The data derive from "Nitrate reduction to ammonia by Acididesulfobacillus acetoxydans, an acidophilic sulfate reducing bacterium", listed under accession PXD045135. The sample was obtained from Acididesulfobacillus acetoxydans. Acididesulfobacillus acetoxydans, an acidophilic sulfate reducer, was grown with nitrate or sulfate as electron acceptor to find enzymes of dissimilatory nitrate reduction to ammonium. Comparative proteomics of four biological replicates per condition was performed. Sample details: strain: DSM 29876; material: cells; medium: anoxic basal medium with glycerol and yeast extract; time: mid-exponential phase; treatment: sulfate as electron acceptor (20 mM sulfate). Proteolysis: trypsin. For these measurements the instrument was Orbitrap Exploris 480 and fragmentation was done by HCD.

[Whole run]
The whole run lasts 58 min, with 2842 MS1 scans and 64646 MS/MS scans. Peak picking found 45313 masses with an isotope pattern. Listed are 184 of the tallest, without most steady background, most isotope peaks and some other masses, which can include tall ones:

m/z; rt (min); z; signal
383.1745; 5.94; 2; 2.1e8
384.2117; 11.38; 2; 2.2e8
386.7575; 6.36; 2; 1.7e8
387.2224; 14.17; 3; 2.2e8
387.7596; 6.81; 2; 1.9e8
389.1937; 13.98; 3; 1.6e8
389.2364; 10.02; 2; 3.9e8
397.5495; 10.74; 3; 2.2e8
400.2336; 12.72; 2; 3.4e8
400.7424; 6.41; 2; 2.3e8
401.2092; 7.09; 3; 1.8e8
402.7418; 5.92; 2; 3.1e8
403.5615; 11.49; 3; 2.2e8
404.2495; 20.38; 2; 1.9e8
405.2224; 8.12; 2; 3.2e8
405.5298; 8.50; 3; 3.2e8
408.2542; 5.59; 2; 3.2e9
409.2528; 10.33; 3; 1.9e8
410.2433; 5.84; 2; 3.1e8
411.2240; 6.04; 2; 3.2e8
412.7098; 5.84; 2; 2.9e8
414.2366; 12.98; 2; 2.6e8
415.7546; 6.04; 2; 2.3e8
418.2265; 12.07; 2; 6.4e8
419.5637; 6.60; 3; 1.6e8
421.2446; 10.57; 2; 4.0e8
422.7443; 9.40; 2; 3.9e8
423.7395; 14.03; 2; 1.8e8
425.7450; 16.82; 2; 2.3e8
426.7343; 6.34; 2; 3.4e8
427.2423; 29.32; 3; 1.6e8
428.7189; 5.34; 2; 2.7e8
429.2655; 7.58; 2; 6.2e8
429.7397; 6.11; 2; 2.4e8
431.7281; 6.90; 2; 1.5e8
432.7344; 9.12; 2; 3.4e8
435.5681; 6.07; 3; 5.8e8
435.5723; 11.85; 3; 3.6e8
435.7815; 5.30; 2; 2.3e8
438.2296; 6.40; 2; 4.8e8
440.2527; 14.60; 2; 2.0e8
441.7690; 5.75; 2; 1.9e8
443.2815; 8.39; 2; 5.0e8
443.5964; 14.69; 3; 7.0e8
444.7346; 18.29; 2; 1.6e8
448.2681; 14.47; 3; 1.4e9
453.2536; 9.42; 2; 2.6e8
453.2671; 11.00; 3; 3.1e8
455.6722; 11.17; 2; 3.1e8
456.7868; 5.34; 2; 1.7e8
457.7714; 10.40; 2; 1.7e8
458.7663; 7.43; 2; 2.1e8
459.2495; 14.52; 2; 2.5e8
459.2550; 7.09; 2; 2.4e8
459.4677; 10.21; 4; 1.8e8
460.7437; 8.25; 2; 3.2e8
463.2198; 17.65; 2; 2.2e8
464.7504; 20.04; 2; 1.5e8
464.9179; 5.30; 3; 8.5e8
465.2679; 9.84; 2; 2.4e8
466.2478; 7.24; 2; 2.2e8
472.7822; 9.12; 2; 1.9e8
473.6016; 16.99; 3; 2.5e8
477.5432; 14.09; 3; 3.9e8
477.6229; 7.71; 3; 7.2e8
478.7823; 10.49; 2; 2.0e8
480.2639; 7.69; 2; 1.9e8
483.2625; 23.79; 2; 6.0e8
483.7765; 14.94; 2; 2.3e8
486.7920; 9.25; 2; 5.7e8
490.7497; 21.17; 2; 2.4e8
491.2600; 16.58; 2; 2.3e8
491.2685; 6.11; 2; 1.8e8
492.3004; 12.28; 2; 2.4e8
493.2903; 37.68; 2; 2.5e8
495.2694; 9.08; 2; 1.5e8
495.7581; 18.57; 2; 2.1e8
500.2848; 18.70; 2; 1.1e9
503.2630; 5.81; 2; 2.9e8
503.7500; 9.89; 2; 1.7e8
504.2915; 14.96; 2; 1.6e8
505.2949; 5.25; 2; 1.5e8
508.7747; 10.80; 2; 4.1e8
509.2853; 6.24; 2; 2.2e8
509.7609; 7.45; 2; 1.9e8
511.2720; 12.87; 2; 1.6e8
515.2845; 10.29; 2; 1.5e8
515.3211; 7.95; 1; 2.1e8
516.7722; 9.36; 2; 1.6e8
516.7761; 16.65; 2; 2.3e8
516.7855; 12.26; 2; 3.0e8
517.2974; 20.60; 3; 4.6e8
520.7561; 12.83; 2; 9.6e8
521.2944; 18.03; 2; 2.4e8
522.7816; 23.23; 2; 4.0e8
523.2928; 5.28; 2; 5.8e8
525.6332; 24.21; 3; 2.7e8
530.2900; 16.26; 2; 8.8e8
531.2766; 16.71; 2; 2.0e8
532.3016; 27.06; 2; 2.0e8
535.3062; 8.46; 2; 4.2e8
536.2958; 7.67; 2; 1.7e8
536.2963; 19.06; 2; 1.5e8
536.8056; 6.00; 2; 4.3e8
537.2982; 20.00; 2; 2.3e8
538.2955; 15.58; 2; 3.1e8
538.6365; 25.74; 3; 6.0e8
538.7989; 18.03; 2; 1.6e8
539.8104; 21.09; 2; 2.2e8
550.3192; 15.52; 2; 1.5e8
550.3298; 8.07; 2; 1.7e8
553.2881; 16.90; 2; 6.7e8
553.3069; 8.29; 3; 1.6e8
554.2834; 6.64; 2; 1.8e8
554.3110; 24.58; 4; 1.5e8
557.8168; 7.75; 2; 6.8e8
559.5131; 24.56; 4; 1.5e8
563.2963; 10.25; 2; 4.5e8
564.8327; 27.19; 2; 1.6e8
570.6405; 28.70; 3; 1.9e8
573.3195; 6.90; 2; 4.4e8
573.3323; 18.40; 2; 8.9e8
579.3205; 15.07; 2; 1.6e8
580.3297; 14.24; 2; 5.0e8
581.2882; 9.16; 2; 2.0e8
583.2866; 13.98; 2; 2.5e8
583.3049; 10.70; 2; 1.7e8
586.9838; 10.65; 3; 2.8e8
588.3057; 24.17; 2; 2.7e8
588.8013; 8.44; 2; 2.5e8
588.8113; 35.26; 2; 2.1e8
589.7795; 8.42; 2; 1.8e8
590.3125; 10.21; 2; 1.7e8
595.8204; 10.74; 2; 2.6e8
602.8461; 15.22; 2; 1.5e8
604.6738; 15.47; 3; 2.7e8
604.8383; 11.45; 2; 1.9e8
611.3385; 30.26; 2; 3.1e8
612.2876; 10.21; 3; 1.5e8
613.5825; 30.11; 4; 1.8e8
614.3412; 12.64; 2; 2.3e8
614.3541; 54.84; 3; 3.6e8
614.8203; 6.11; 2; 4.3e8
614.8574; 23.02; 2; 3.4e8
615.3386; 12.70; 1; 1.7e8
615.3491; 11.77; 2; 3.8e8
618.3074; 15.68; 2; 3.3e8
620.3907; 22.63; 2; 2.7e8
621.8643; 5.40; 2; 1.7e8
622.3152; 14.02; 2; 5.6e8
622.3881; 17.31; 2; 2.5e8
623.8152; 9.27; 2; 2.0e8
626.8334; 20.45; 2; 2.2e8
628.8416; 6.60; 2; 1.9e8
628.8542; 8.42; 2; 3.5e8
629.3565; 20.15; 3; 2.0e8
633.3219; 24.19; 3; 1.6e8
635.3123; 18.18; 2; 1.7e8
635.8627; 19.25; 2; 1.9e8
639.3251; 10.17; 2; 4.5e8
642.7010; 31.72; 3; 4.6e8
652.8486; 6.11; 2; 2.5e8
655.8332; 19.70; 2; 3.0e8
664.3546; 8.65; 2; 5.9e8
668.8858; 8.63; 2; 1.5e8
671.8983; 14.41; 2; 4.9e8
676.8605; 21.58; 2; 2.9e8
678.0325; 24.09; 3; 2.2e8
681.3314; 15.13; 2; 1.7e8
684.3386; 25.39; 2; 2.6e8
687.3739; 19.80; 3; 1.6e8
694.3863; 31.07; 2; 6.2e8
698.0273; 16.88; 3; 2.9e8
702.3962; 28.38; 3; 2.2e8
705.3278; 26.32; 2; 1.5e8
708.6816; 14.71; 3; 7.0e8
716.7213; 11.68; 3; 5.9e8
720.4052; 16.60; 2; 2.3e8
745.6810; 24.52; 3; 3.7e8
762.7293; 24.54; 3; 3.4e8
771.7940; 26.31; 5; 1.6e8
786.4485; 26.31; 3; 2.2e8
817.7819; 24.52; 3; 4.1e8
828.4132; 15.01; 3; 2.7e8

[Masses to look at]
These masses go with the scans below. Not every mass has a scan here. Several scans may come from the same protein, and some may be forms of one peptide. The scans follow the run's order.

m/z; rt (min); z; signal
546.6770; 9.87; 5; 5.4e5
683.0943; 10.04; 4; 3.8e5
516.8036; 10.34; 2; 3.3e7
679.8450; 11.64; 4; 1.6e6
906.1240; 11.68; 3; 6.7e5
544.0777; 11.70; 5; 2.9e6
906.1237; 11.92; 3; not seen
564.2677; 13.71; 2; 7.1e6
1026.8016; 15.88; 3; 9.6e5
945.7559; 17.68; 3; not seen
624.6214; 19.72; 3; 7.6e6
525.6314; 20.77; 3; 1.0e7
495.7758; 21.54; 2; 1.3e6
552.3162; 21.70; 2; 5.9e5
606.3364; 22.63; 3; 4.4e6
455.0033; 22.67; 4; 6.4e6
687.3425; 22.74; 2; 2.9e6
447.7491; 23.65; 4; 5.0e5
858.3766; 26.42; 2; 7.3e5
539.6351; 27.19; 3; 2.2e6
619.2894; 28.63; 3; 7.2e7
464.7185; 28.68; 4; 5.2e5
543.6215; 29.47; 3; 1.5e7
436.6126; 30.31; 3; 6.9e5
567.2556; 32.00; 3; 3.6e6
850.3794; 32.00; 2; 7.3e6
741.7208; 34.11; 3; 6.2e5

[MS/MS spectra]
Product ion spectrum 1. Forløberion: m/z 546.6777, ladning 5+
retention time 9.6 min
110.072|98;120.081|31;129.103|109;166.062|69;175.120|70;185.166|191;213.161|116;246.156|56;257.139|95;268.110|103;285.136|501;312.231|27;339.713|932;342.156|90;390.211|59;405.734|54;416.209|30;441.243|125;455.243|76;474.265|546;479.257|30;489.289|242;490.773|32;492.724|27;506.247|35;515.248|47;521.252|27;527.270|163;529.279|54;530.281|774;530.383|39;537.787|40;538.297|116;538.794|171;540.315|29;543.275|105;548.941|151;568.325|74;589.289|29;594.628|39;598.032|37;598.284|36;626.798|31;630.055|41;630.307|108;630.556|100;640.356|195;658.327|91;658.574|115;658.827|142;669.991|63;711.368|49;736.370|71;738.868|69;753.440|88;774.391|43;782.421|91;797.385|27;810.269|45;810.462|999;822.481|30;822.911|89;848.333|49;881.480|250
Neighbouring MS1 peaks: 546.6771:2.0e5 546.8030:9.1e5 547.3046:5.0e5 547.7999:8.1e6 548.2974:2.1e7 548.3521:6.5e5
Proposed sequence: VLKDHEPEHPAAEEEHEHVVRNK (prob. 0.90)
What each peak is: 881.48 y(7)+, 441.24 y(7)++, 738.87 y(12)++, 774.39 y(13)++, 822.91 y(14)++, 548.94 y(14)+++, 594.63 y(15)+++, 669.99 y(17)+++, 213.16 b(2)+, 543.28 b(9)++, 129.10 y(1)-H2O+, 630.31 y(10)-NH3++, 185.17 a(2)+, 110.07 immonium H

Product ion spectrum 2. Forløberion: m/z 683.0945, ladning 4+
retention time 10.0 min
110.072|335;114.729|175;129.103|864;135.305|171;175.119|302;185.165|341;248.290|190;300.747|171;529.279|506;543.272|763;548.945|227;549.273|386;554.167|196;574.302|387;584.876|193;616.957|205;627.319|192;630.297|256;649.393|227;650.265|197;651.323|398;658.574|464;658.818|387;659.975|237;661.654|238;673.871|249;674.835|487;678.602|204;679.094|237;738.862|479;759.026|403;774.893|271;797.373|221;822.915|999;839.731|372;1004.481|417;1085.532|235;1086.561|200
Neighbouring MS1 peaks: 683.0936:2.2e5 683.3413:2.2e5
The same neutral mass as scan 1, at another charge and at about the same time. Shared peaks include that scan's b(9)++, y(12)++, y(14)++ and y(14)+++.
Proposed sequence: VLKDHEPEHPAAEEEHEHVVRNK (prob. 0.90)
What each peak is: 574.30 y(9)++, 738.86 y(12)++, 822.92 y(14)++, 548.95 y(14)+++, 1004.48 y(17)++, 839.73 y(21)+++, 1085.53 b(9)+, 543.27 b(9)++, 627.32 b(11)++, 616.96 b(16)+++, 659.98 b(17)+++, 129.10 y(1)-H2O+, 185.17 a(2)+, 110.07 immonium H

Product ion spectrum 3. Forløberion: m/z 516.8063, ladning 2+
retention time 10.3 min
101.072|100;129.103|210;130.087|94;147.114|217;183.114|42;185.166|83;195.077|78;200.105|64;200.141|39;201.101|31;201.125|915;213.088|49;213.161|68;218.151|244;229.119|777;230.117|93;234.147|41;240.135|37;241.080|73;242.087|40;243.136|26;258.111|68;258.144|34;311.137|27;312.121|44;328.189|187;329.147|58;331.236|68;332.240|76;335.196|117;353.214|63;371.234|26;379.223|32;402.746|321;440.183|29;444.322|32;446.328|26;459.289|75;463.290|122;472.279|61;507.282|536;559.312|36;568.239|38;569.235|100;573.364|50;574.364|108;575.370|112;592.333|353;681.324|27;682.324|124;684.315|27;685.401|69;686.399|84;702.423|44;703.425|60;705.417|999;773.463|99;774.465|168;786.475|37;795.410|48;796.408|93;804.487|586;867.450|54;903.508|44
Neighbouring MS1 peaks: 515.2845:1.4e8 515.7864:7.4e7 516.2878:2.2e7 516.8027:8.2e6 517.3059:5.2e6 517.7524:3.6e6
Proposed sequence: DLVLEKTSK (prob. 0.99)
What each peak is: 147.11 y(1)+, 234.15 y(2)+, 335.20 y(3)+, 463.29 y(4)+, 592.33 y(5)+, 705.42 y(6)+, 353.21 y(6)++, 804.49 y(7)+, 402.75 y(7)++, 459.29 y(8)++, 229.12 b(2)+, 328.19 b(3)+, 129.10 y(1)-H2O+, 130.09 y(1)-NH3+, 786.48 y(7)-H2O+, 201.13 a(2)+, 185.17 internal-LV-CO, 213.16 internal-LV, 240.14 internal-EK-H2O, 243.14 internal-LE, 258.14 internal-EK, 472.28 internal-LEKT
Probable second peptide in the scan: QEAQEIIAK, 2+, precursor 515.28. Ions: 218.15 y(2)+, 258.11 b(2)+, 329.15 b(3)+, 331.24 y(3)+, 444.32 y(4)+, 573.36 y(5)+

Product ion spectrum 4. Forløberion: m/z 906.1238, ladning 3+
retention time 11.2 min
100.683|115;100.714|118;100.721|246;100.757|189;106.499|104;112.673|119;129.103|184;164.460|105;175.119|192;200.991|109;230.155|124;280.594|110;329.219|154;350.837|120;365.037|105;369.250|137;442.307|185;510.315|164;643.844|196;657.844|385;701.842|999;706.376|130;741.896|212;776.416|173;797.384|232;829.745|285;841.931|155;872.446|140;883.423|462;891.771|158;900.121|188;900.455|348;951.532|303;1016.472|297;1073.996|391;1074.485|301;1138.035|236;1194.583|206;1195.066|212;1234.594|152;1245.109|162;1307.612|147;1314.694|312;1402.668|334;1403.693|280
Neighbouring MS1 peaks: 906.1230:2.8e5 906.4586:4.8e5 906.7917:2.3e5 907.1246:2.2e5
Proposed sequence: TKVLKDHEPEHPAAEEEHEHVVR (prob. 0.99)
What each peak is: 175.12 y(1)+, 510.32 y(4)+, 776.42 y(6)+, 1234.59 y(10)+, 1402.67 y(12)+, 701.84 y(12)++, 883.42 y(15)++, 1016.47 y(17)++, 1074.00 y(18)++, 1138.04 y(19)++, 1194.58 y(20)++, 829.75 y(21)+++, 872.45 y(22)+++, 230.16 b(2)+, 329.22 b(3)+, 442.31 b(4)+, 951.53 b(8)+, 1314.69 b(11)+, 657.84 b(11)++, 706.38 b(12)++, 741.90 b(13)++, 841.93 b(15)++, 900.12 prec-H2O+++, 900.46 prec-NH3+++

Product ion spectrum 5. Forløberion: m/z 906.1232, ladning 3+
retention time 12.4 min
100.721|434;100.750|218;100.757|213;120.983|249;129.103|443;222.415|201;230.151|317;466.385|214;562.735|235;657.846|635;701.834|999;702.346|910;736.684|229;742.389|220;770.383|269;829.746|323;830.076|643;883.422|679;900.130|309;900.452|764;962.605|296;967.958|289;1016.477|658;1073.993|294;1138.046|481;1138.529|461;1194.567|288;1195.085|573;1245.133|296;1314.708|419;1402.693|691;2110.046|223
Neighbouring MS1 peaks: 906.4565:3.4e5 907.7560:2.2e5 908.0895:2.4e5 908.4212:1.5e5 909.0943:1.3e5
Same precursor as scan 4. The peaks in common include that scan's y(12)+, y(12)++, y(15)++, y(17)++, y(18)++, y(19)++, y(20)++ and y(21)+++.
Proposed sequence: TKVLKDHEPEHPAAEEEHEHVVR (prob. 0.90)
What each peak is: 1402.69 y(12)+, 701.83 y(12)++, 770.38 y(13)++, 883.42 y(15)++, 1016.48 y(17)++, 1073.99 y(18)++, 1138.05 y(19)++, 1194.57 y(20)++, 829.75 y(21)+++, 230.15 b(2)+, 1314.71 b(11)+, 657.85 b(11)++, 900.13 prec-H2O+++, 900.45 prec-NH3+++, 830.08 y(21)+++ isotope

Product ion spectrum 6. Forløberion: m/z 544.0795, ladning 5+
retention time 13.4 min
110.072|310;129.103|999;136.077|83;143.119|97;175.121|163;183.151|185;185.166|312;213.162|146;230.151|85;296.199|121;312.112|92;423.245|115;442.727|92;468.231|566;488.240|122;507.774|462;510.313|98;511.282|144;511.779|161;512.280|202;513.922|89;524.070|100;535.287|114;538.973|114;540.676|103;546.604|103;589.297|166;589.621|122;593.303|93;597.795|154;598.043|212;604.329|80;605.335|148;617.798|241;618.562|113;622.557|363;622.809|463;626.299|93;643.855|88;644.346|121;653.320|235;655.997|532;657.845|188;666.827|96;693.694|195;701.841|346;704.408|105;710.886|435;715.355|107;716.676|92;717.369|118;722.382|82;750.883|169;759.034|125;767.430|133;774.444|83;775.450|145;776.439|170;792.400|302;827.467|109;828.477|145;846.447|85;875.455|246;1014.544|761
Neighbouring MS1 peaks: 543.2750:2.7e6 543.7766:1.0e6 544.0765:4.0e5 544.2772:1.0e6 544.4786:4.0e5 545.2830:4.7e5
The same neutral mass as scan 4, in a different charge state, but 2 min later. Recurring here: that scan's b(2)+, b(11)++, y(1)+, y(4)+ and y(12)++.
Proposed sequence: TKVLKDHEPEHPAAEEEHEHVVR (prob. 0.90)
What each peak is: 175.12 y(1)+, 510.31 y(4)+, 617.80 y(10)++, 653.32 y(11)++, 701.84 y(12)++, 468.23 y(12)+++, 513.92 y(13)+++, 759.03 y(19)+++, 230.15 b(2)+, 657.85 b(11)++, 540.68 prec-NH3^5, 110.07 immonium H

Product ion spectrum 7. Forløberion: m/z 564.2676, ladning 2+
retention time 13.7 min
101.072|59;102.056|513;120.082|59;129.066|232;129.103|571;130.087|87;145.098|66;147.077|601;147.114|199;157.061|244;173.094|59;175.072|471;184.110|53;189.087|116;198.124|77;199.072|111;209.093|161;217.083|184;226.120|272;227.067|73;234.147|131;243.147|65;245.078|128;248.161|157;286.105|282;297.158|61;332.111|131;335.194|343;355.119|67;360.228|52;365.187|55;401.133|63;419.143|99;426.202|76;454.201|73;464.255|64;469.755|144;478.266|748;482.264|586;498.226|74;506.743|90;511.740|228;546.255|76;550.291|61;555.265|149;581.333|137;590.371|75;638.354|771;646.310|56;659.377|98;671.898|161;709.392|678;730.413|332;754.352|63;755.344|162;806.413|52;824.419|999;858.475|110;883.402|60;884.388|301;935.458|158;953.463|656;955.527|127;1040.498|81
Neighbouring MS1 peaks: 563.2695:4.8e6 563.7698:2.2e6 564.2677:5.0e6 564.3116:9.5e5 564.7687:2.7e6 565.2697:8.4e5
Proposed sequence: SSEDAGVFSTK (prob. 0.99)
What each peak is: 147.11 y(1)+, 248.16 y(2)+, 335.19 y(3)+, 482.26 y(4)+, 581.33 y(5)+, 638.35 y(6)+, 709.39 y(7)+, 824.42 y(8)+, 953.46 y(9)+, 1040.50 y(10)+, 175.07 b(2)+, 419.14 b(4)+, 129.10 y(1)-H2O+, 130.09 y(1)-NH3+, 464.26 y(4)-H2O+, 806.41 y(8)-H2O+, 935.46 y(9)-H2O+, 157.06 b(2)-H2O+, 286.11 b(3)-H2O+, 401.13 b(4)-H2O+, 147.08 a(2)+, 555.27 prec-H2O++, 101.07 internal-AG-CO, 129.07 internal-AG, 189.09 internal-ST, 199.07 internal-SE-H2O, 217.08 internal-SE, 227.07 internal-ED-H2O, 245.08 internal-ED, 332.11 internal-SED, 102.06 immonium E, 120.08 immonium F
Probable second peptide in the scan: ATPQAALDAAAK, 2+, precursor 564.31. Ions: 173.09 b(2)+, 360.23 y(4)+, 659.38 y(7)+, 730.41 y(8)+, 858.48 y(9)+, 955.53 y(10)+

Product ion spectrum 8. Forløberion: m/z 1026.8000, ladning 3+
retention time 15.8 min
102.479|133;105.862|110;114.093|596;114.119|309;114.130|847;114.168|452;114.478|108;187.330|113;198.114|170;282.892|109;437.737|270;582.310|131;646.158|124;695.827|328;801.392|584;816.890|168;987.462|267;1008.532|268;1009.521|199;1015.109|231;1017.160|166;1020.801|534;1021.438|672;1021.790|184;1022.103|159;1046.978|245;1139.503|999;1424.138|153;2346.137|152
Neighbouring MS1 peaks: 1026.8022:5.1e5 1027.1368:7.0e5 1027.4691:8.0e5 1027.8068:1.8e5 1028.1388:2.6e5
Proposed sequence: SRLSQNDGEGSGEELEGGSGEEFGAGPGRGR (prob. 0.60); or something unlisted (prob. 0.40)
What each peak is: 437.74 y(9)++, 695.83 y(15)++, 816.89 y(17)++, 1139.50 y(24)++, 801.39 b(7)+, 987.46 b(9)+, 1424.14 b(29)++, 582.31 y(6)-NH3+, 1020.80 prec-H2O+++

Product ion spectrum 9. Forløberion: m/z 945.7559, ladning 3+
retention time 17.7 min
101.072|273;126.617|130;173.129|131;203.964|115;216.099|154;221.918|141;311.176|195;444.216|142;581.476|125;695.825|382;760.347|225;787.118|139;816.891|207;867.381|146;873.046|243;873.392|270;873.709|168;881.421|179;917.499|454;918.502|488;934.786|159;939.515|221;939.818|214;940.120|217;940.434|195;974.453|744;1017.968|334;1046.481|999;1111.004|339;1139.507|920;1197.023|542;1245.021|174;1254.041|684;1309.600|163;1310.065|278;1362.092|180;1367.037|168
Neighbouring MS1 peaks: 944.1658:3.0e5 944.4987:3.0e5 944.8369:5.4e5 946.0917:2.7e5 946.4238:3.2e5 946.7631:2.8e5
Proposed sequence: LSQNDGEGSGEELEGGSGEEFGAGPGRGR (prob. 0.90)
What each peak is: 695.83 y(15)++, 760.35 y(16)++, 816.89 y(17)++, 881.42 y(18)++, 974.45 y(20)++, 1017.97 y(21)++, 1046.48 y(22)++, 1111.00 y(23)++, 1139.51 y(24)++, 1197.02 y(25)++, 1254.04 y(26)++, 1245.02 y(26)-H2O++, 311.18 b(3)-H2O+, 173.13 a(2)+, 216.10 internal-SQ, 101.07 immonium Q

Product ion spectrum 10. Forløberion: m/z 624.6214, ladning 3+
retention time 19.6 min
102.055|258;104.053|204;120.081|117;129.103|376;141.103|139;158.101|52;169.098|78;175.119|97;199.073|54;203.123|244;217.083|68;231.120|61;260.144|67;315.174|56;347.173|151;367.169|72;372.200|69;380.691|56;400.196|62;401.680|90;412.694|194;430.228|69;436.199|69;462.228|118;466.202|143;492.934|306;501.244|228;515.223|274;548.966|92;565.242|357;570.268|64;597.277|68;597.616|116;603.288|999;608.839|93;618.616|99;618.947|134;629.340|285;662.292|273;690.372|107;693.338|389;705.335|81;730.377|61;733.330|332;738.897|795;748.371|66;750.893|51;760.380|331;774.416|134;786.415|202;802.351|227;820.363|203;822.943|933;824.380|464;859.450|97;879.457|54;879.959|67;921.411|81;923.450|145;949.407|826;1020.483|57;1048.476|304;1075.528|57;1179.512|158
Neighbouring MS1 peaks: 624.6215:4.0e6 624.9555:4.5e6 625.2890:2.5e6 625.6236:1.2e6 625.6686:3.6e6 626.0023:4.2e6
Proposed sequence: RQDDFASEVMKEM[Oxidation]NR (prob. 0.99)
What each peak is: 175.12 y(1)+, 436.20 y(3)+, 565.24 y(4)+, 693.34 y(5)+, 347.17 y(5)++, 824.38 y(6)+, 412.69 y(6)++, 923.45 y(7)+, 462.23 y(7)++, 570.27 y(9)++, 400.20 b(3)+, 515.22 b(4)+, 662.29 b(5)+, 733.33 b(6)+, 367.17 b(6)++, 820.36 b(7)+, 949.41 b(8)+, 1048.48 b(9)+, 1179.51 b(10)+, 501.24 y(4)-CH4SO+, 629.34 y(5)-CH4SO+, 315.17 y(5)-CH4SO++, 760.38 y(6)-CH4SO+, 380.69 y(6)-CH4SO++, 859.45 y(7)-CH4SO+, 430.23 y(7)-CH4SO++, 1075.53 y(9)-CH4SO+, 597.28 y(10)-NH3++, 802.35 b(7)-H2O+, 401.68 b(7)-H2O++, 466.20 b(8)-H2O++, 372.20 a(3)+, 705.34 a(6)+, 921.41 a(8)+, 1020.48 a(9)+, 603.29 prec-CH4SO+++, 618.62 prec-H2O+++, 618.95 prec-NH3+++, 199.07 internal-SE-H2O, 203.12 internal-VM-CO, 217.08 internal-SE, 231.12 internal-VM, 260.14 internal-MK, 102.06 immonium E, 104.05 immonium M, 120.08 immonium F

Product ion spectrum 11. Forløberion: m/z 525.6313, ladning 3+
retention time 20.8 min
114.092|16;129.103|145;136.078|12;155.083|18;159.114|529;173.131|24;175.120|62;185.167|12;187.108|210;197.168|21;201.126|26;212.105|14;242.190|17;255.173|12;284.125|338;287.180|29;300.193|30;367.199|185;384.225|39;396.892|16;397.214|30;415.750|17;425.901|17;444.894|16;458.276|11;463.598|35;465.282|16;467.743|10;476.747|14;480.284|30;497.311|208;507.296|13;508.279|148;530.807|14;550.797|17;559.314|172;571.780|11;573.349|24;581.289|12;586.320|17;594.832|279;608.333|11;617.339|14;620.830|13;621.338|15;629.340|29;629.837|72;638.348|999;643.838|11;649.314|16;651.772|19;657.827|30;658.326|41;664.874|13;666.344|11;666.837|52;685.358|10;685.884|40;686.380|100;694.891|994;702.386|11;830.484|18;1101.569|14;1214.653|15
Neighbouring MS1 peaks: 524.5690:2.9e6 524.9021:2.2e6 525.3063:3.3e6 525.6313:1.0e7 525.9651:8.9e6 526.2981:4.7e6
Proposed sequence: SVISAGMVKELRER (prob. 0.99)
What each peak is: 175.12 y(1)+, 573.35 y(4)+, 287.18 y(4)++, 702.39 y(5)+, 830.48 y(6)+, 415.75 y(6)++, 465.28 y(7)++, 530.81 y(8)++, 559.31 y(9)++, 594.83 y(10)++, 638.35 y(11)++, 425.90 y(11)+++, 694.89 y(12)++, 463.60 y(12)+++, 187.11 b(2)+, 300.19 b(3)+, 550.80 y(9)-NH3++, 586.32 y(10)-NH3++, 629.34 y(11)-H2O++, 629.84 y(11)-NH3++, 685.88 y(12)-H2O++, 686.38 y(12)-NH3++, 159.11 a(2)+, 173.13 internal-IS-CO, 201.13 internal-IS

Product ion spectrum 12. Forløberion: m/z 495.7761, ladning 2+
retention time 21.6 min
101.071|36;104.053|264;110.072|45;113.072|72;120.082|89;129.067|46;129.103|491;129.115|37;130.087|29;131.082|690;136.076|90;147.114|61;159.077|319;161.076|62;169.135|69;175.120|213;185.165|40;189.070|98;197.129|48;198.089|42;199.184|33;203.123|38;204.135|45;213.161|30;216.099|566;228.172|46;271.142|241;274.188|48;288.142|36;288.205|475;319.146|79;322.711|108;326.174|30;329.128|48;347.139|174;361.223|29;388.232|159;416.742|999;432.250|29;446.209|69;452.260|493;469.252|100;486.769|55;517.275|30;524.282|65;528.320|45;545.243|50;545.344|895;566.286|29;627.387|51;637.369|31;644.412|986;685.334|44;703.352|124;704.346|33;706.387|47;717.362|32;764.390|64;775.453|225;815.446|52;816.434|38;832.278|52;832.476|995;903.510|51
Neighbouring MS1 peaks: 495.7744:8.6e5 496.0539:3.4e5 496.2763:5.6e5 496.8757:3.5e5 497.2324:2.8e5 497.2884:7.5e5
Proposed sequence: SAGMVKELR (prob. 0.99)
What each peak is: 175.12 y(1)+, 288.21 y(2)+, 545.34 y(4)+, 644.41 y(5)+, 322.71 y(5)++, 775.45 y(6)+, 388.23 y(6)++, 832.48 y(7)+, 416.74 y(7)++, 903.51 y(8)+, 452.26 y(8)++, 159.08 b(2)+, 216.10 b(3)+, 347.14 b(4)+, 446.21 b(5)+, 703.35 b(7)+, 816.43 b(8)+, 528.32 y(4)-NH3+, 627.39 y(5)-NH3+, 815.45 y(7)-NH3+, 198.09 b(3)-H2O+, 329.13 b(4)-H2O+, 685.33 b(7)-H2O+, 131.08 a(2)+, 319.15 a(4)+, 486.77 prec-H2O++, 101.07 internal-AG-CO, 129.07 internal-AG, 161.08 internal-GM-CO, 189.07 internal-GM, 228.17 internal-VK, 104.05 immonium M, 129.12 immonium R

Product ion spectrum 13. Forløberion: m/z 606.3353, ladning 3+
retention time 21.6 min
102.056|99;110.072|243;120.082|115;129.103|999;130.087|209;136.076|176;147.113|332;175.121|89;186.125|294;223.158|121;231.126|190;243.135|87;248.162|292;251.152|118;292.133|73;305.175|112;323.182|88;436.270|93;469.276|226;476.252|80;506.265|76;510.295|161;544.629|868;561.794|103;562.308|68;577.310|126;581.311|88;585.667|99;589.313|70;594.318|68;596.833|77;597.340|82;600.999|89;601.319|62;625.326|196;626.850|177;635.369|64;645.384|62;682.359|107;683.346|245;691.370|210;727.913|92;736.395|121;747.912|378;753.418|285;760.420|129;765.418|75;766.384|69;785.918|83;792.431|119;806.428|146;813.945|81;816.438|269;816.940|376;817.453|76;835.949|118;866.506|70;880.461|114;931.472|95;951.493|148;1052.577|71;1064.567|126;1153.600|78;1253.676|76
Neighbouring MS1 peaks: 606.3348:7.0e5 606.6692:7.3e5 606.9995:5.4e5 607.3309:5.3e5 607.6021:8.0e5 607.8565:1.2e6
Proposed sequence: GKHIEVTDALKDYVTK (prob. 0.99)
What each peak is: 147.11 y(1)+, 248.16 y(2)+, 510.30 y(4)+, 625.33 y(5)+, 753.42 y(6)+, 866.51 y(7)+, 469.28 y(8)++, 1052.58 y(9)+, 1153.60 y(10)+, 577.31 y(10)++, 626.85 y(11)++, 691.37 y(12)++, 747.91 y(13)++, 816.44 y(14)++, 544.63 y(14)+++, 186.13 b(2)+, 323.18 b(3)+, 436.27 b(4)+, 765.42 b(7)+, 880.46 b(8)+, 951.49 b(9)+, 476.25 b(9)++, 1064.57 b(10)+, 596.83 b(11)++, 835.95 b(15)++, 129.10 y(1)-H2O+, 130.09 y(1)-NH3+, 736.40 y(6)-NH3+, 682.36 y(12)-H2O++, 305.18 b(3)-H2O+, 223.16 internal-HI-CO, 243.14 internal-IE, 251.15 internal-HI, 506.27 internal-KDYV, 102.06 immonium E, 110.07 immonium H, 136.08 immonium Y, 597.34 b(11)++ isotope, 816.94 y(14)++ isotope

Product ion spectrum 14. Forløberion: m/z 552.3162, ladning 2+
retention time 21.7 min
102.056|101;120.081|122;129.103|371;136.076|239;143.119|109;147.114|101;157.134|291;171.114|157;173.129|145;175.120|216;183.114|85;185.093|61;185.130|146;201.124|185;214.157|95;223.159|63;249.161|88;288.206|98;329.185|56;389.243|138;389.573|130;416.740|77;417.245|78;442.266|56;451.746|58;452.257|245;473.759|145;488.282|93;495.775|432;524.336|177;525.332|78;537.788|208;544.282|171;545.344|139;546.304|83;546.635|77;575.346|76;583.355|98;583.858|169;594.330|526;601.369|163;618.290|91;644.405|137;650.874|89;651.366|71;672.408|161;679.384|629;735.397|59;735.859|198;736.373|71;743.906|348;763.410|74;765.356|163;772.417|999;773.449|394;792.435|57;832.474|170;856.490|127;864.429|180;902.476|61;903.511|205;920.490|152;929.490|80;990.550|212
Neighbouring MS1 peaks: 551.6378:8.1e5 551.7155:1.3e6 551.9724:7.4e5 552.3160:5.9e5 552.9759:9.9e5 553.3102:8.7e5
Compared with scan 12, this peptide measures about 113.08 Da heavier. The peaks in common include scan 12's y(1)+, y(2)+, y(4)+, y(5)+, y(7)+, y(7)++, y(8)+ and y(8)++. Shifted by that mass: that scan's b(3)+ to 329.19 (b(4)+ here).
Proposed sequence: ISAGMVKELR (prob. 0.99)
What each peak is: 175.12 y(1)+, 288.21 y(2)+, 417.25 y(3)+, 545.34 y(4)+, 644.41 y(5)+, 832.47 y(7)+, 416.74 y(7)++, 903.51 y(8)+, 452.26 y(8)++, 990.55 y(9)+, 495.78 y(9)++, 201.12 b(2)+, 329.19 b(4)+, 183.11 b(2)-H2O+, 173.13 a(2)+, 102.06 immonium E

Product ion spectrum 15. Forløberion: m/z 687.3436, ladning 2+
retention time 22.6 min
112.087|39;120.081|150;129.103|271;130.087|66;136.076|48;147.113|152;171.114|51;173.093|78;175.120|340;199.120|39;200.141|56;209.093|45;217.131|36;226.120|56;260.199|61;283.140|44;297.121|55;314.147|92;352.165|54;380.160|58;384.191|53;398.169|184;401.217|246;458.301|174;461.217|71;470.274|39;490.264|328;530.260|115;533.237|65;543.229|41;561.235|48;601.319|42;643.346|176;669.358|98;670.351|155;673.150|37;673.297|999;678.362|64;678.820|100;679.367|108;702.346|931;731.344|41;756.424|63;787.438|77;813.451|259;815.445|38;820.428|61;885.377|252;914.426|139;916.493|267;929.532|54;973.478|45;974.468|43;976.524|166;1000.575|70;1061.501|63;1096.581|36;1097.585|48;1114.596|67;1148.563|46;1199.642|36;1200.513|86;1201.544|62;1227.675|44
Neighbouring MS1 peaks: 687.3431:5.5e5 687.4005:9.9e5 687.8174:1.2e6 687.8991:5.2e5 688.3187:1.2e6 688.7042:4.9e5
Proposed sequence: KN[Ammonia-loss]GDYGLLEPER (prob. 0.75); or something unlisted (prob. 0.25)
What each peak is: 175.12 y(1)+, 401.22 y(3)+, 530.26 y(4)+, 643.35 y(5)+, 756.42 y(6)+, 813.45 y(7)+, 976.52 y(8)+, 1148.56 y(10)+, 226.12 b(2)+, 283.14 b(3)+, 398.17 b(4)+, 561.24 b(5)+, 731.34 b(7)+, 973.48 b(9)+, 384.19 y(3)-NH3+, 209.09 b(2)-NH3+, 380.16 b(4)-H2O+, 543.23 b(5)-H2O+, 533.24 a(5)+, 112.09 immonium R-NH3, 136.08 immonium Y

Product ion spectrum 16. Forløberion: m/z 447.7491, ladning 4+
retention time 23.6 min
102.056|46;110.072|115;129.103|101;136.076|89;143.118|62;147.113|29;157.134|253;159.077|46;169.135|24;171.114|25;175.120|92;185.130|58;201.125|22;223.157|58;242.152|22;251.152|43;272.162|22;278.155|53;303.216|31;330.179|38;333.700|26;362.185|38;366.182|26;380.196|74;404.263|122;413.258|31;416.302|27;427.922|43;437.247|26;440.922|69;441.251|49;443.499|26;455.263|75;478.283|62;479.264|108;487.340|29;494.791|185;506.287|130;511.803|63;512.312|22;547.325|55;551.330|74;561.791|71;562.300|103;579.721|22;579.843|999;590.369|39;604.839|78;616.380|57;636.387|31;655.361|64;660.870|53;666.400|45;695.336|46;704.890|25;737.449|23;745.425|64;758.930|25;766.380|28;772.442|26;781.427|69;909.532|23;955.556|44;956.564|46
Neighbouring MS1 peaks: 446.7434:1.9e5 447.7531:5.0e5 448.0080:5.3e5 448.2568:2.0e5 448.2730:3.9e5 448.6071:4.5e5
Proposed sequence: HIEVTDALKDYVTKR (prob. 0.99)
What each peak is: 175.12 y(1)+, 303.22 y(2)+, 404.26 y(3)+, 666.40 y(5)+, 333.70 y(5)++, 781.43 y(6)+, 909.53 y(7)+, 455.26 y(7)++, 511.80 y(8)++, 547.33 y(9)++, 604.84 y(10)++, 655.36 y(11)++, 437.25 y(11)+++, 704.89 y(12)++, 251.15 b(2)+, 380.20 b(3)+, 479.26 b(4)+, 695.34 b(6)+, 766.38 b(7)+, 561.79 b(10)++, 362.19 b(3)-H2O+, 562.30 b(5)-H2O+, 223.16 a(2)+, 443.50 prec-NH3++++, 102.06 immonium E, 110.07 immonium H, 136.08 immonium Y
Probable second peptide in the scan: TGIPVHEVPLEEALKR, 4+, precursor 447.76. Ions: 159.08 b(2)+, 272.16 b(3)+, 416.30 y(3)+, 487.34 y(4)+, 616.38 y(5)+, 745.43 y(6)+, 955.56 y(8)+

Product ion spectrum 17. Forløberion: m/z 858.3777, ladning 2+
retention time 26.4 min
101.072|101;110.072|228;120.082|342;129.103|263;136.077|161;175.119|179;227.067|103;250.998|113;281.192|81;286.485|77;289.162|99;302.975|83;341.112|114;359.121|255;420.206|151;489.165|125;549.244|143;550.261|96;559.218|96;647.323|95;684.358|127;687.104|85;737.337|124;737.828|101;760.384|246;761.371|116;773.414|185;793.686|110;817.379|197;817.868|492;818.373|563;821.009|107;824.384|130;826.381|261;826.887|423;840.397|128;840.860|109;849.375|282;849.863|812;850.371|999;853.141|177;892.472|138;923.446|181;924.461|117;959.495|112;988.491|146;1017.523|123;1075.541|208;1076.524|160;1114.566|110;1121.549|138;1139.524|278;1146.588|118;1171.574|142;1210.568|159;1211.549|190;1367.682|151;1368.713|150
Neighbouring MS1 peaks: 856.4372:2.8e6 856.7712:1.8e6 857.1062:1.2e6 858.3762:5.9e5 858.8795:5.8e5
Relative to scan 10, this peptide measures about 156.10 Da lighter. Shared peaks include scan 10's y(1)+, y(6)+ and y(7)+. Shifted by that mass: scan 10's b(4)+ to 359.12 (b(3)+ here).
Proposed sequence: QDDFASEVM[Oxidation]KEMNR (prob. 0.98)
What each peak is: 175.12 y(1)+, 289.16 y(2)+, 420.21 y(3)+, 549.24 y(4)+, 824.38 y(6)+, 923.45 y(7)+, 1139.52 y(9)+, 1210.57 y(10)+, 359.12 b(3)+, 760.38 y(6)-CH4SO+, 988.49 y(8)-CH4SO+, 227.07 b(2)-NH3+, 341.11 b(3)-H2O+, 489.17 b(4)-NH3+, 559.22 b(5)-H2O+, 101.07 a(1)+, 826.38 prec-CH4SO++, 849.38 prec-H2O++, 849.86 prec-NH3++, 120.08 immonium F, 826.89 prec-CH4SO++ isotope, 850.37 prec-NH3++ isotope

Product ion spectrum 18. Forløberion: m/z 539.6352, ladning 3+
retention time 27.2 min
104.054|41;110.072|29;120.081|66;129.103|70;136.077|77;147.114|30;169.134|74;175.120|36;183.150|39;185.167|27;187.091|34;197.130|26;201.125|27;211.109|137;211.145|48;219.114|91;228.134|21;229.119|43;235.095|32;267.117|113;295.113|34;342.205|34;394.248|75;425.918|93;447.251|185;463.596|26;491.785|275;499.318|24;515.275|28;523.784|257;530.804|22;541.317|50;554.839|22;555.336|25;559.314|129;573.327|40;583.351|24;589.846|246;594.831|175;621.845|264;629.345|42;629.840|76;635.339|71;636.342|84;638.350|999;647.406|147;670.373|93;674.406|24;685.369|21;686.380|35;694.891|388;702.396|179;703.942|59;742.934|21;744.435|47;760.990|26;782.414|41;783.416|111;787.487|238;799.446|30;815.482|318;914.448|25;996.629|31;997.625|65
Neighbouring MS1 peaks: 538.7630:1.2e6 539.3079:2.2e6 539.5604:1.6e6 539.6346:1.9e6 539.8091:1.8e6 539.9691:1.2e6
Relative to scan 11, the neutral mass is about 42.01 Da heavier. Recurring here: that scan's y(1)+, y(5)+, y(8)++, y(9)++, y(10)++, y(11)++, y(12)++ and y(12)+++. Shifted by that mass: that scan's b(2)+ to 229.12, b(3)+ to 342.21.
Proposed sequence: [Acetyl]-SVISAGMVKELRER (prob. 0.99)
What each peak is: 175.12 y(1)+, 702.40 y(5)+, 530.80 y(8)++, 559.31 y(9)++, 594.83 y(10)++, 638.35 y(11)++, 694.89 y(12)++, 463.60 y(12)+++, 744.44 y(13)++, 229.12 b(2)+, 342.21 b(3)+, 555.34 y(4)-H2O+, 685.37 y(5)-NH3+, 629.35 y(11)-H2O++, 629.84 y(11)-NH3++, 686.38 y(12)-NH3++, 211.11 b(2)-H2O+, 201.13 a(2)+, 104.05 immonium M

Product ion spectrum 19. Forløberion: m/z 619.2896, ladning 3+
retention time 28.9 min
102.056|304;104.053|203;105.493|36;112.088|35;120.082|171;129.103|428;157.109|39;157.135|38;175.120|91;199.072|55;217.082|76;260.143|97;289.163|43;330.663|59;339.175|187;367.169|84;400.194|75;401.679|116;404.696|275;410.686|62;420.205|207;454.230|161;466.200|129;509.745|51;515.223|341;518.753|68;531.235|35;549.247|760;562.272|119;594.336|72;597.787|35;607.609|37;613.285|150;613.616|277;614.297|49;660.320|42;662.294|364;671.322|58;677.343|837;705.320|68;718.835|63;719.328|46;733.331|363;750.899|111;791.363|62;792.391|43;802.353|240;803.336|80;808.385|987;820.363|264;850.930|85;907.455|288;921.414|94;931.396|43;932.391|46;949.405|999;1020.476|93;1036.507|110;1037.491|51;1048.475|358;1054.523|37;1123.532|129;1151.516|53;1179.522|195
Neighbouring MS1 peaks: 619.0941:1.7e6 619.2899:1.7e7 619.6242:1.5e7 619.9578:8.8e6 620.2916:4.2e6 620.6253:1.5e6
Against scan 10, this peptide measures about 16.00 Da lighter. The peaks in common include scan 10's b(5)+, b(6)+, b(6)++, b(7)+, b(8)+, b(9)+, b(10)+ and y(1)+. Shifted by that mass, divided by the ion's charge: scan 10's y(3)+ to 420.21, y(4)+ to 549.25, y(5)+ to 677.34, y(5)++ to 339.18, y(6)+ to 808.39.
Proposed sequence: RQDDFASEVMKEMNR (prob. 0.99)
What each peak is: 175.12 y(1)+, 289.16 y(2)+, 420.21 y(3)+, 549.25 y(4)+, 677.34 y(5)+, 339.18 y(5)++, 808.39 y(6)+, 404.70 y(6)++, 907.46 y(7)+, 454.23 y(7)++, 1036.51 y(8)+, 518.75 y(8)++, 1123.53 y(9)+, 562.27 y(9)++, 597.79 y(10)++, 671.32 y(11)++, 400.19 b(3)+, 515.22 b(4)+, 662.29 b(5)+, 733.33 b(6)+, 367.17 b(6)++, 820.36 b(7)+, 410.69 b(7)++, 949.41 b(8)+, 1048.48 b(9)+, 1179.52 b(10)+, 718.84 b(12)++, 157.11 y(1)-H2O+, 531.24 y(4)-H2O+, 660.32 y(5)-NH3+, 330.66 y(5)-NH3++, 791.36 y(6)-NH3+, 509.75 y(8)-H2O++, 802.35 b(7)-H2O+, 803.34 b(7)-NH3+, 401.68 b(7)-H2O++, 931.40 b(8)-H2O+, 466.20 b(8)-H2O++, 921.41 a(8)+, 1020.48 a(9)+, 1151.52 a(10)+, 613.29 prec-H2O+++, 613.62 prec-NH3+++, 199.07 internal-SE-H2O, 217.08 internal-SE, 260.14 internal-MK, 102.06 immonium E, 104.05 immonium M, 112.09 immonium R-NH3, 120.08 immonium F, 932.39 b(8)-H2O+ isotope

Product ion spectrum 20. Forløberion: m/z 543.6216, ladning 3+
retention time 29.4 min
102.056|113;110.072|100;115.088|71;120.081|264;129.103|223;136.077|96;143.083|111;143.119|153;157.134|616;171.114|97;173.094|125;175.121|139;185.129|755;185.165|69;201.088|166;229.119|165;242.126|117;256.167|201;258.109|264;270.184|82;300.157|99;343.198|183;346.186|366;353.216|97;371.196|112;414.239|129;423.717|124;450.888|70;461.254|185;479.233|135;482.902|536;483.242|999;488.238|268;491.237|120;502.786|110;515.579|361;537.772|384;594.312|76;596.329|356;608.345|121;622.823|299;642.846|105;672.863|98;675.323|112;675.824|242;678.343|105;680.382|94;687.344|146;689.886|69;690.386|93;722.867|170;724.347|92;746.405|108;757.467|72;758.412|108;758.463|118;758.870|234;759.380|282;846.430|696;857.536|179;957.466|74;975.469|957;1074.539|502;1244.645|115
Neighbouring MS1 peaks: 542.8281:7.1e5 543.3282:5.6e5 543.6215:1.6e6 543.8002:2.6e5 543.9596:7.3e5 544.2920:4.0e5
Proposed sequence: IAAEGLVESYIHGGGR (prob. 0.99)
What each peak is: 175.12 y(1)+, 346.19 y(4)+, 483.24 y(5)+, 242.13 y(5)++, 596.33 y(6)+, 846.43 y(8)+, 423.72 y(8)++, 975.47 y(9)+, 488.24 y(9)++, 1074.54 y(10)+, 537.77 y(10)++, 594.31 y(11)++, 1244.65 y(12)+, 622.82 y(12)++, 687.34 y(13)++, 722.87 y(14)++, 185.13 b(2)+, 256.17 b(3)+, 957.47 y(9)-H2O+, 479.23 y(9)-H2O++, 678.34 y(13)-H2O++, 157.13 a(2)+, 115.09 internal-AA-CO, 143.08 internal-AA, 143.12 internal-GL-CO, 171.11 internal-GL, 173.09 internal-AE-CO, 201.09 internal-AE, 229.12 internal-VE, 258.11 internal-AEG, 270.18 internal-GLV, 300.16 internal-EGL, 371.20 internal-AEGL, 102.06 immonium E, 110.07 immonium H, 136.08 immonium Y

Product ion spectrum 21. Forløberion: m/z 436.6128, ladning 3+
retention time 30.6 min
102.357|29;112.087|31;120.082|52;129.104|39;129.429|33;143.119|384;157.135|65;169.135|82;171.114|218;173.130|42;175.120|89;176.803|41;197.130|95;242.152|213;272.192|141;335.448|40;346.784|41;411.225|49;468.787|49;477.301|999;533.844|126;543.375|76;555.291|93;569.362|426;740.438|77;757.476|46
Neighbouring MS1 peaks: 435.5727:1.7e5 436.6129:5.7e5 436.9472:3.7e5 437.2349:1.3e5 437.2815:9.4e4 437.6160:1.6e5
Proposed sequence: GLALPVVDLRVR (prob. 0.99)
What each peak is: 175.12 y(1)+, 543.38 y(4)+, 272.19 y(4)++, 757.48 y(6)+, 477.30 y(8)++, 533.84 y(9)++, 569.36 y(10)++, 171.11 b(2)+, 242.15 b(3)+, 468.79 y(8)-NH3++, 143.12 a(2)+, 169.14 internal-PV-CO, 197.13 internal-PV, 411.23 internal-PVVD, 112.09 immonium R-NH3

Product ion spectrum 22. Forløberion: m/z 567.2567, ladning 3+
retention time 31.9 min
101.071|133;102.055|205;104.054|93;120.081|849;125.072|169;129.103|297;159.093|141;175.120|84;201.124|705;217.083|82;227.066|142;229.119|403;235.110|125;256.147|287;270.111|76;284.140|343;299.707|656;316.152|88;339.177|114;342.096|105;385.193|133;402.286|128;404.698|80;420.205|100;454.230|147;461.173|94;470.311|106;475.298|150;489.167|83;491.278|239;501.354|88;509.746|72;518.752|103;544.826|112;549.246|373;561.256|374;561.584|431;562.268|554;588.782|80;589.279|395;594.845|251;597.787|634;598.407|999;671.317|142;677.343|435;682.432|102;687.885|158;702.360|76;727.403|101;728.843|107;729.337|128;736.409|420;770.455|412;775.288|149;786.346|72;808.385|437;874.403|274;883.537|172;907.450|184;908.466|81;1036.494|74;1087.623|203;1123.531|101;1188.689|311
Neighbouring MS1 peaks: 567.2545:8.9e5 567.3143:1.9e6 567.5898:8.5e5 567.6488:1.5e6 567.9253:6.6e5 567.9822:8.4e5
Relative to scan 17, this peptide measures about 15.99 Da lighter. Recurring here: scan 17's y(1)+, y(3)+ and y(4)+. Moved by the same mass: that scan's y(6)+ to 808.39, y(7)+ to 907.45, y(9)+ to 1123.53.
Proposed sequence: QDDFASEVMKEMNR (prob. 0.99)
What each peak is: 175.12 y(1)+, 420.21 y(3)+, 549.25 y(4)+, 677.34 y(5)+, 339.18 y(5)++, 808.39 y(6)+, 404.70 y(6)++, 907.45 y(7)+, 454.23 y(7)++, 1036.49 y(8)+, 518.75 y(8)++, 1123.53 y(9)+, 562.27 y(9)++, 597.79 y(10)++, 671.32 y(11)++, 728.84 y(12)++, 786.35 y(13)++, 509.75 y(8)-H2O++, 588.78 y(10)-H2O++, 589.28 y(10)-NH3++, 227.07 b(2)-NH3+, 342.10 b(3)-NH3+, 489.17 b(4)-NH3+, 775.29 b(7)-H2O+, 101.07 a(1)+, 561.26 prec-H2O+++, 561.58 prec-NH3+++, 217.08 internal-SE, 316.15 internal-SEV, 102.06 immonium E, 104.05 immonium M, 120.08 immonium F
Probable second peptide in the scan: VEPWTGFLGDPVVRK, 3+, precursor 567.31. Ions: 229.12 b(2)+, 402.29 y(3)+, 501.35 y(4)+, 598.41 y(5)+, 770.46 y(7)+, 883.54 y(8)+

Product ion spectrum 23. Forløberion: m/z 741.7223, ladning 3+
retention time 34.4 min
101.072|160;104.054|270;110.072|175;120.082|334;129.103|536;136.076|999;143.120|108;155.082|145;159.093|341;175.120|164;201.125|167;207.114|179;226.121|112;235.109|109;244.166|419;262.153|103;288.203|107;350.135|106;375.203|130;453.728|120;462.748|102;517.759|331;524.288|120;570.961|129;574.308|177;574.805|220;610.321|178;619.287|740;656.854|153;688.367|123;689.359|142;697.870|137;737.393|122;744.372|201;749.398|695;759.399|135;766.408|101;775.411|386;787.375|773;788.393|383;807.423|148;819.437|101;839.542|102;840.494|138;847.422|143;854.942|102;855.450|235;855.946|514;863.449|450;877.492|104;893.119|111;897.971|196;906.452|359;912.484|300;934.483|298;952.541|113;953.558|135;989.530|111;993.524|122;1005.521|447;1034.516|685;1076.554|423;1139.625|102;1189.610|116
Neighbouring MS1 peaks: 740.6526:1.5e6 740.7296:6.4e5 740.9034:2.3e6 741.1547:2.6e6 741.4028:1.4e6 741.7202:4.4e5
Proposed sequence: SFVRDVAMQIAAANPQYVSR (prob. 0.99)
What each peak is: 175.12 y(1)+, 262.15 y(2)+, 524.29 y(4)+, 749.40 y(6)+, 375.20 y(6)++, 863.45 y(7)+, 934.48 y(8)+, 1005.52 y(9)+, 1076.55 y(10)+, 235.11 b(2)+, 775.41 b(7)+, 906.45 b(8)+, 453.73 b(8)++, 1034.52 b(9)+, 517.76 b(9)++, 574.31 b(10)++, 207.11 a(2)+, 226.12 internal-PQ, 101.07 immonium Q, 104.05 immonium M, 120.08 immonium F, 136.08 immonium Y, 574.81 b(10)++ isotope

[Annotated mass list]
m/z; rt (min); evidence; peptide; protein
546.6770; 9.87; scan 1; VLKDHEPEHPAAEEEHEHVVRNK; hpf
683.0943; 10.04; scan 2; VLKDHEPEHPAAEEEHEHVVRNK; hpf
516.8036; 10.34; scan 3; DLVLEKTSK; tsf
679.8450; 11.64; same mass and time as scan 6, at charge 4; TKVLKDHEPEHPAAEEEHEHVVR; hpf
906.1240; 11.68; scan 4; TKVLKDHEPEHPAAEEEHEHVVR; hpf
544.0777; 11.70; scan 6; TKVLKDHEPEHPAAEEEHEHVVR; hpf
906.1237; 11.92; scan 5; TKVLKDHEPEHPAAEEEHEHVVR; hpf
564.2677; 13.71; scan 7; SSEDAGVFSTK; hisB
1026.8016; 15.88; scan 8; SRLSQNDGEGSGEELEGGSGEEFGAGPGRGR (uncertain); hisB, if the peptide is right
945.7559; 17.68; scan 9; LSQNDGEGSGEELEGGSGEEFGAGPGRGR; hisB
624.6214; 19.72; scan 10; RQDDFASEVMKEM[Oxidation]NR; tsf
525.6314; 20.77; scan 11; SVISAGMVKELRER; tsf
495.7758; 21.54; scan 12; SAGMVKELR; tsf
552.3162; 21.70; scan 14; ISAGMVKELR; tsf
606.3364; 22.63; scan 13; GKHIEVTDALKDYVTK; hpf
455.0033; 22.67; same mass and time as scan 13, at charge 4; GKHIEVTDALKDYVTK; hpf
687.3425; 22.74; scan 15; KN[Ammonia-loss]GDYGLLEPER (uncertain); hpf, if the peptide is right
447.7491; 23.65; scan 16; HIEVTDALKDYVTKR; hpf
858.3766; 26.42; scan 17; QDDFASEVM[Oxidation]KEMNR; tsf
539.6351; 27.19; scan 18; [Acetyl]-SVISAGMVKELRER; tsf
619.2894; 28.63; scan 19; RQDDFASEVMKEMNR; tsf
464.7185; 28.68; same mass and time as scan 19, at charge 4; RQDDFASEVMKEMNR; tsf
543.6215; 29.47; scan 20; IAAEGLVESYIHGGGR; tsf
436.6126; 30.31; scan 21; GLALPVVDLRVR; CheW-like domain protein (A0A8S0X154)
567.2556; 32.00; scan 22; QDDFASEVMKEMNR; tsf
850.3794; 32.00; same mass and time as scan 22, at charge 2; QDDFASEVMKEMNR; tsf
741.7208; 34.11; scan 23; SFVRDVAMQIAAANPQYVSR; tsf

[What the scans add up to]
- Scans 1, 2, 4, 5, 6, 13 and 16: 4 peptides of Ribosome hibernation promoting factor (hpf, A0A8S0XUT2). These scans cover residues 7-23 and 98-122 of its 174 residues. Scan 15 may belong here too.
- Scans 3, 10, 11, 12, 14, 17, 18, 19, 20, 22 and 23: 8 peptides of Elongation factor Ts (tsf, A0A8S0WQD7). These scans cover residues 2-15, 56-71, 93-112, 173-181 and 203-217 of its 217 residues.
- Scans 7 and 9: 2 peptides of Imidazoleglycerol-phosphate dehydratase (hisB, A0A8S0W4G6). These scans cover residues 78-106 and 305-315 of its 318 residues. Scan 8 may belong here too.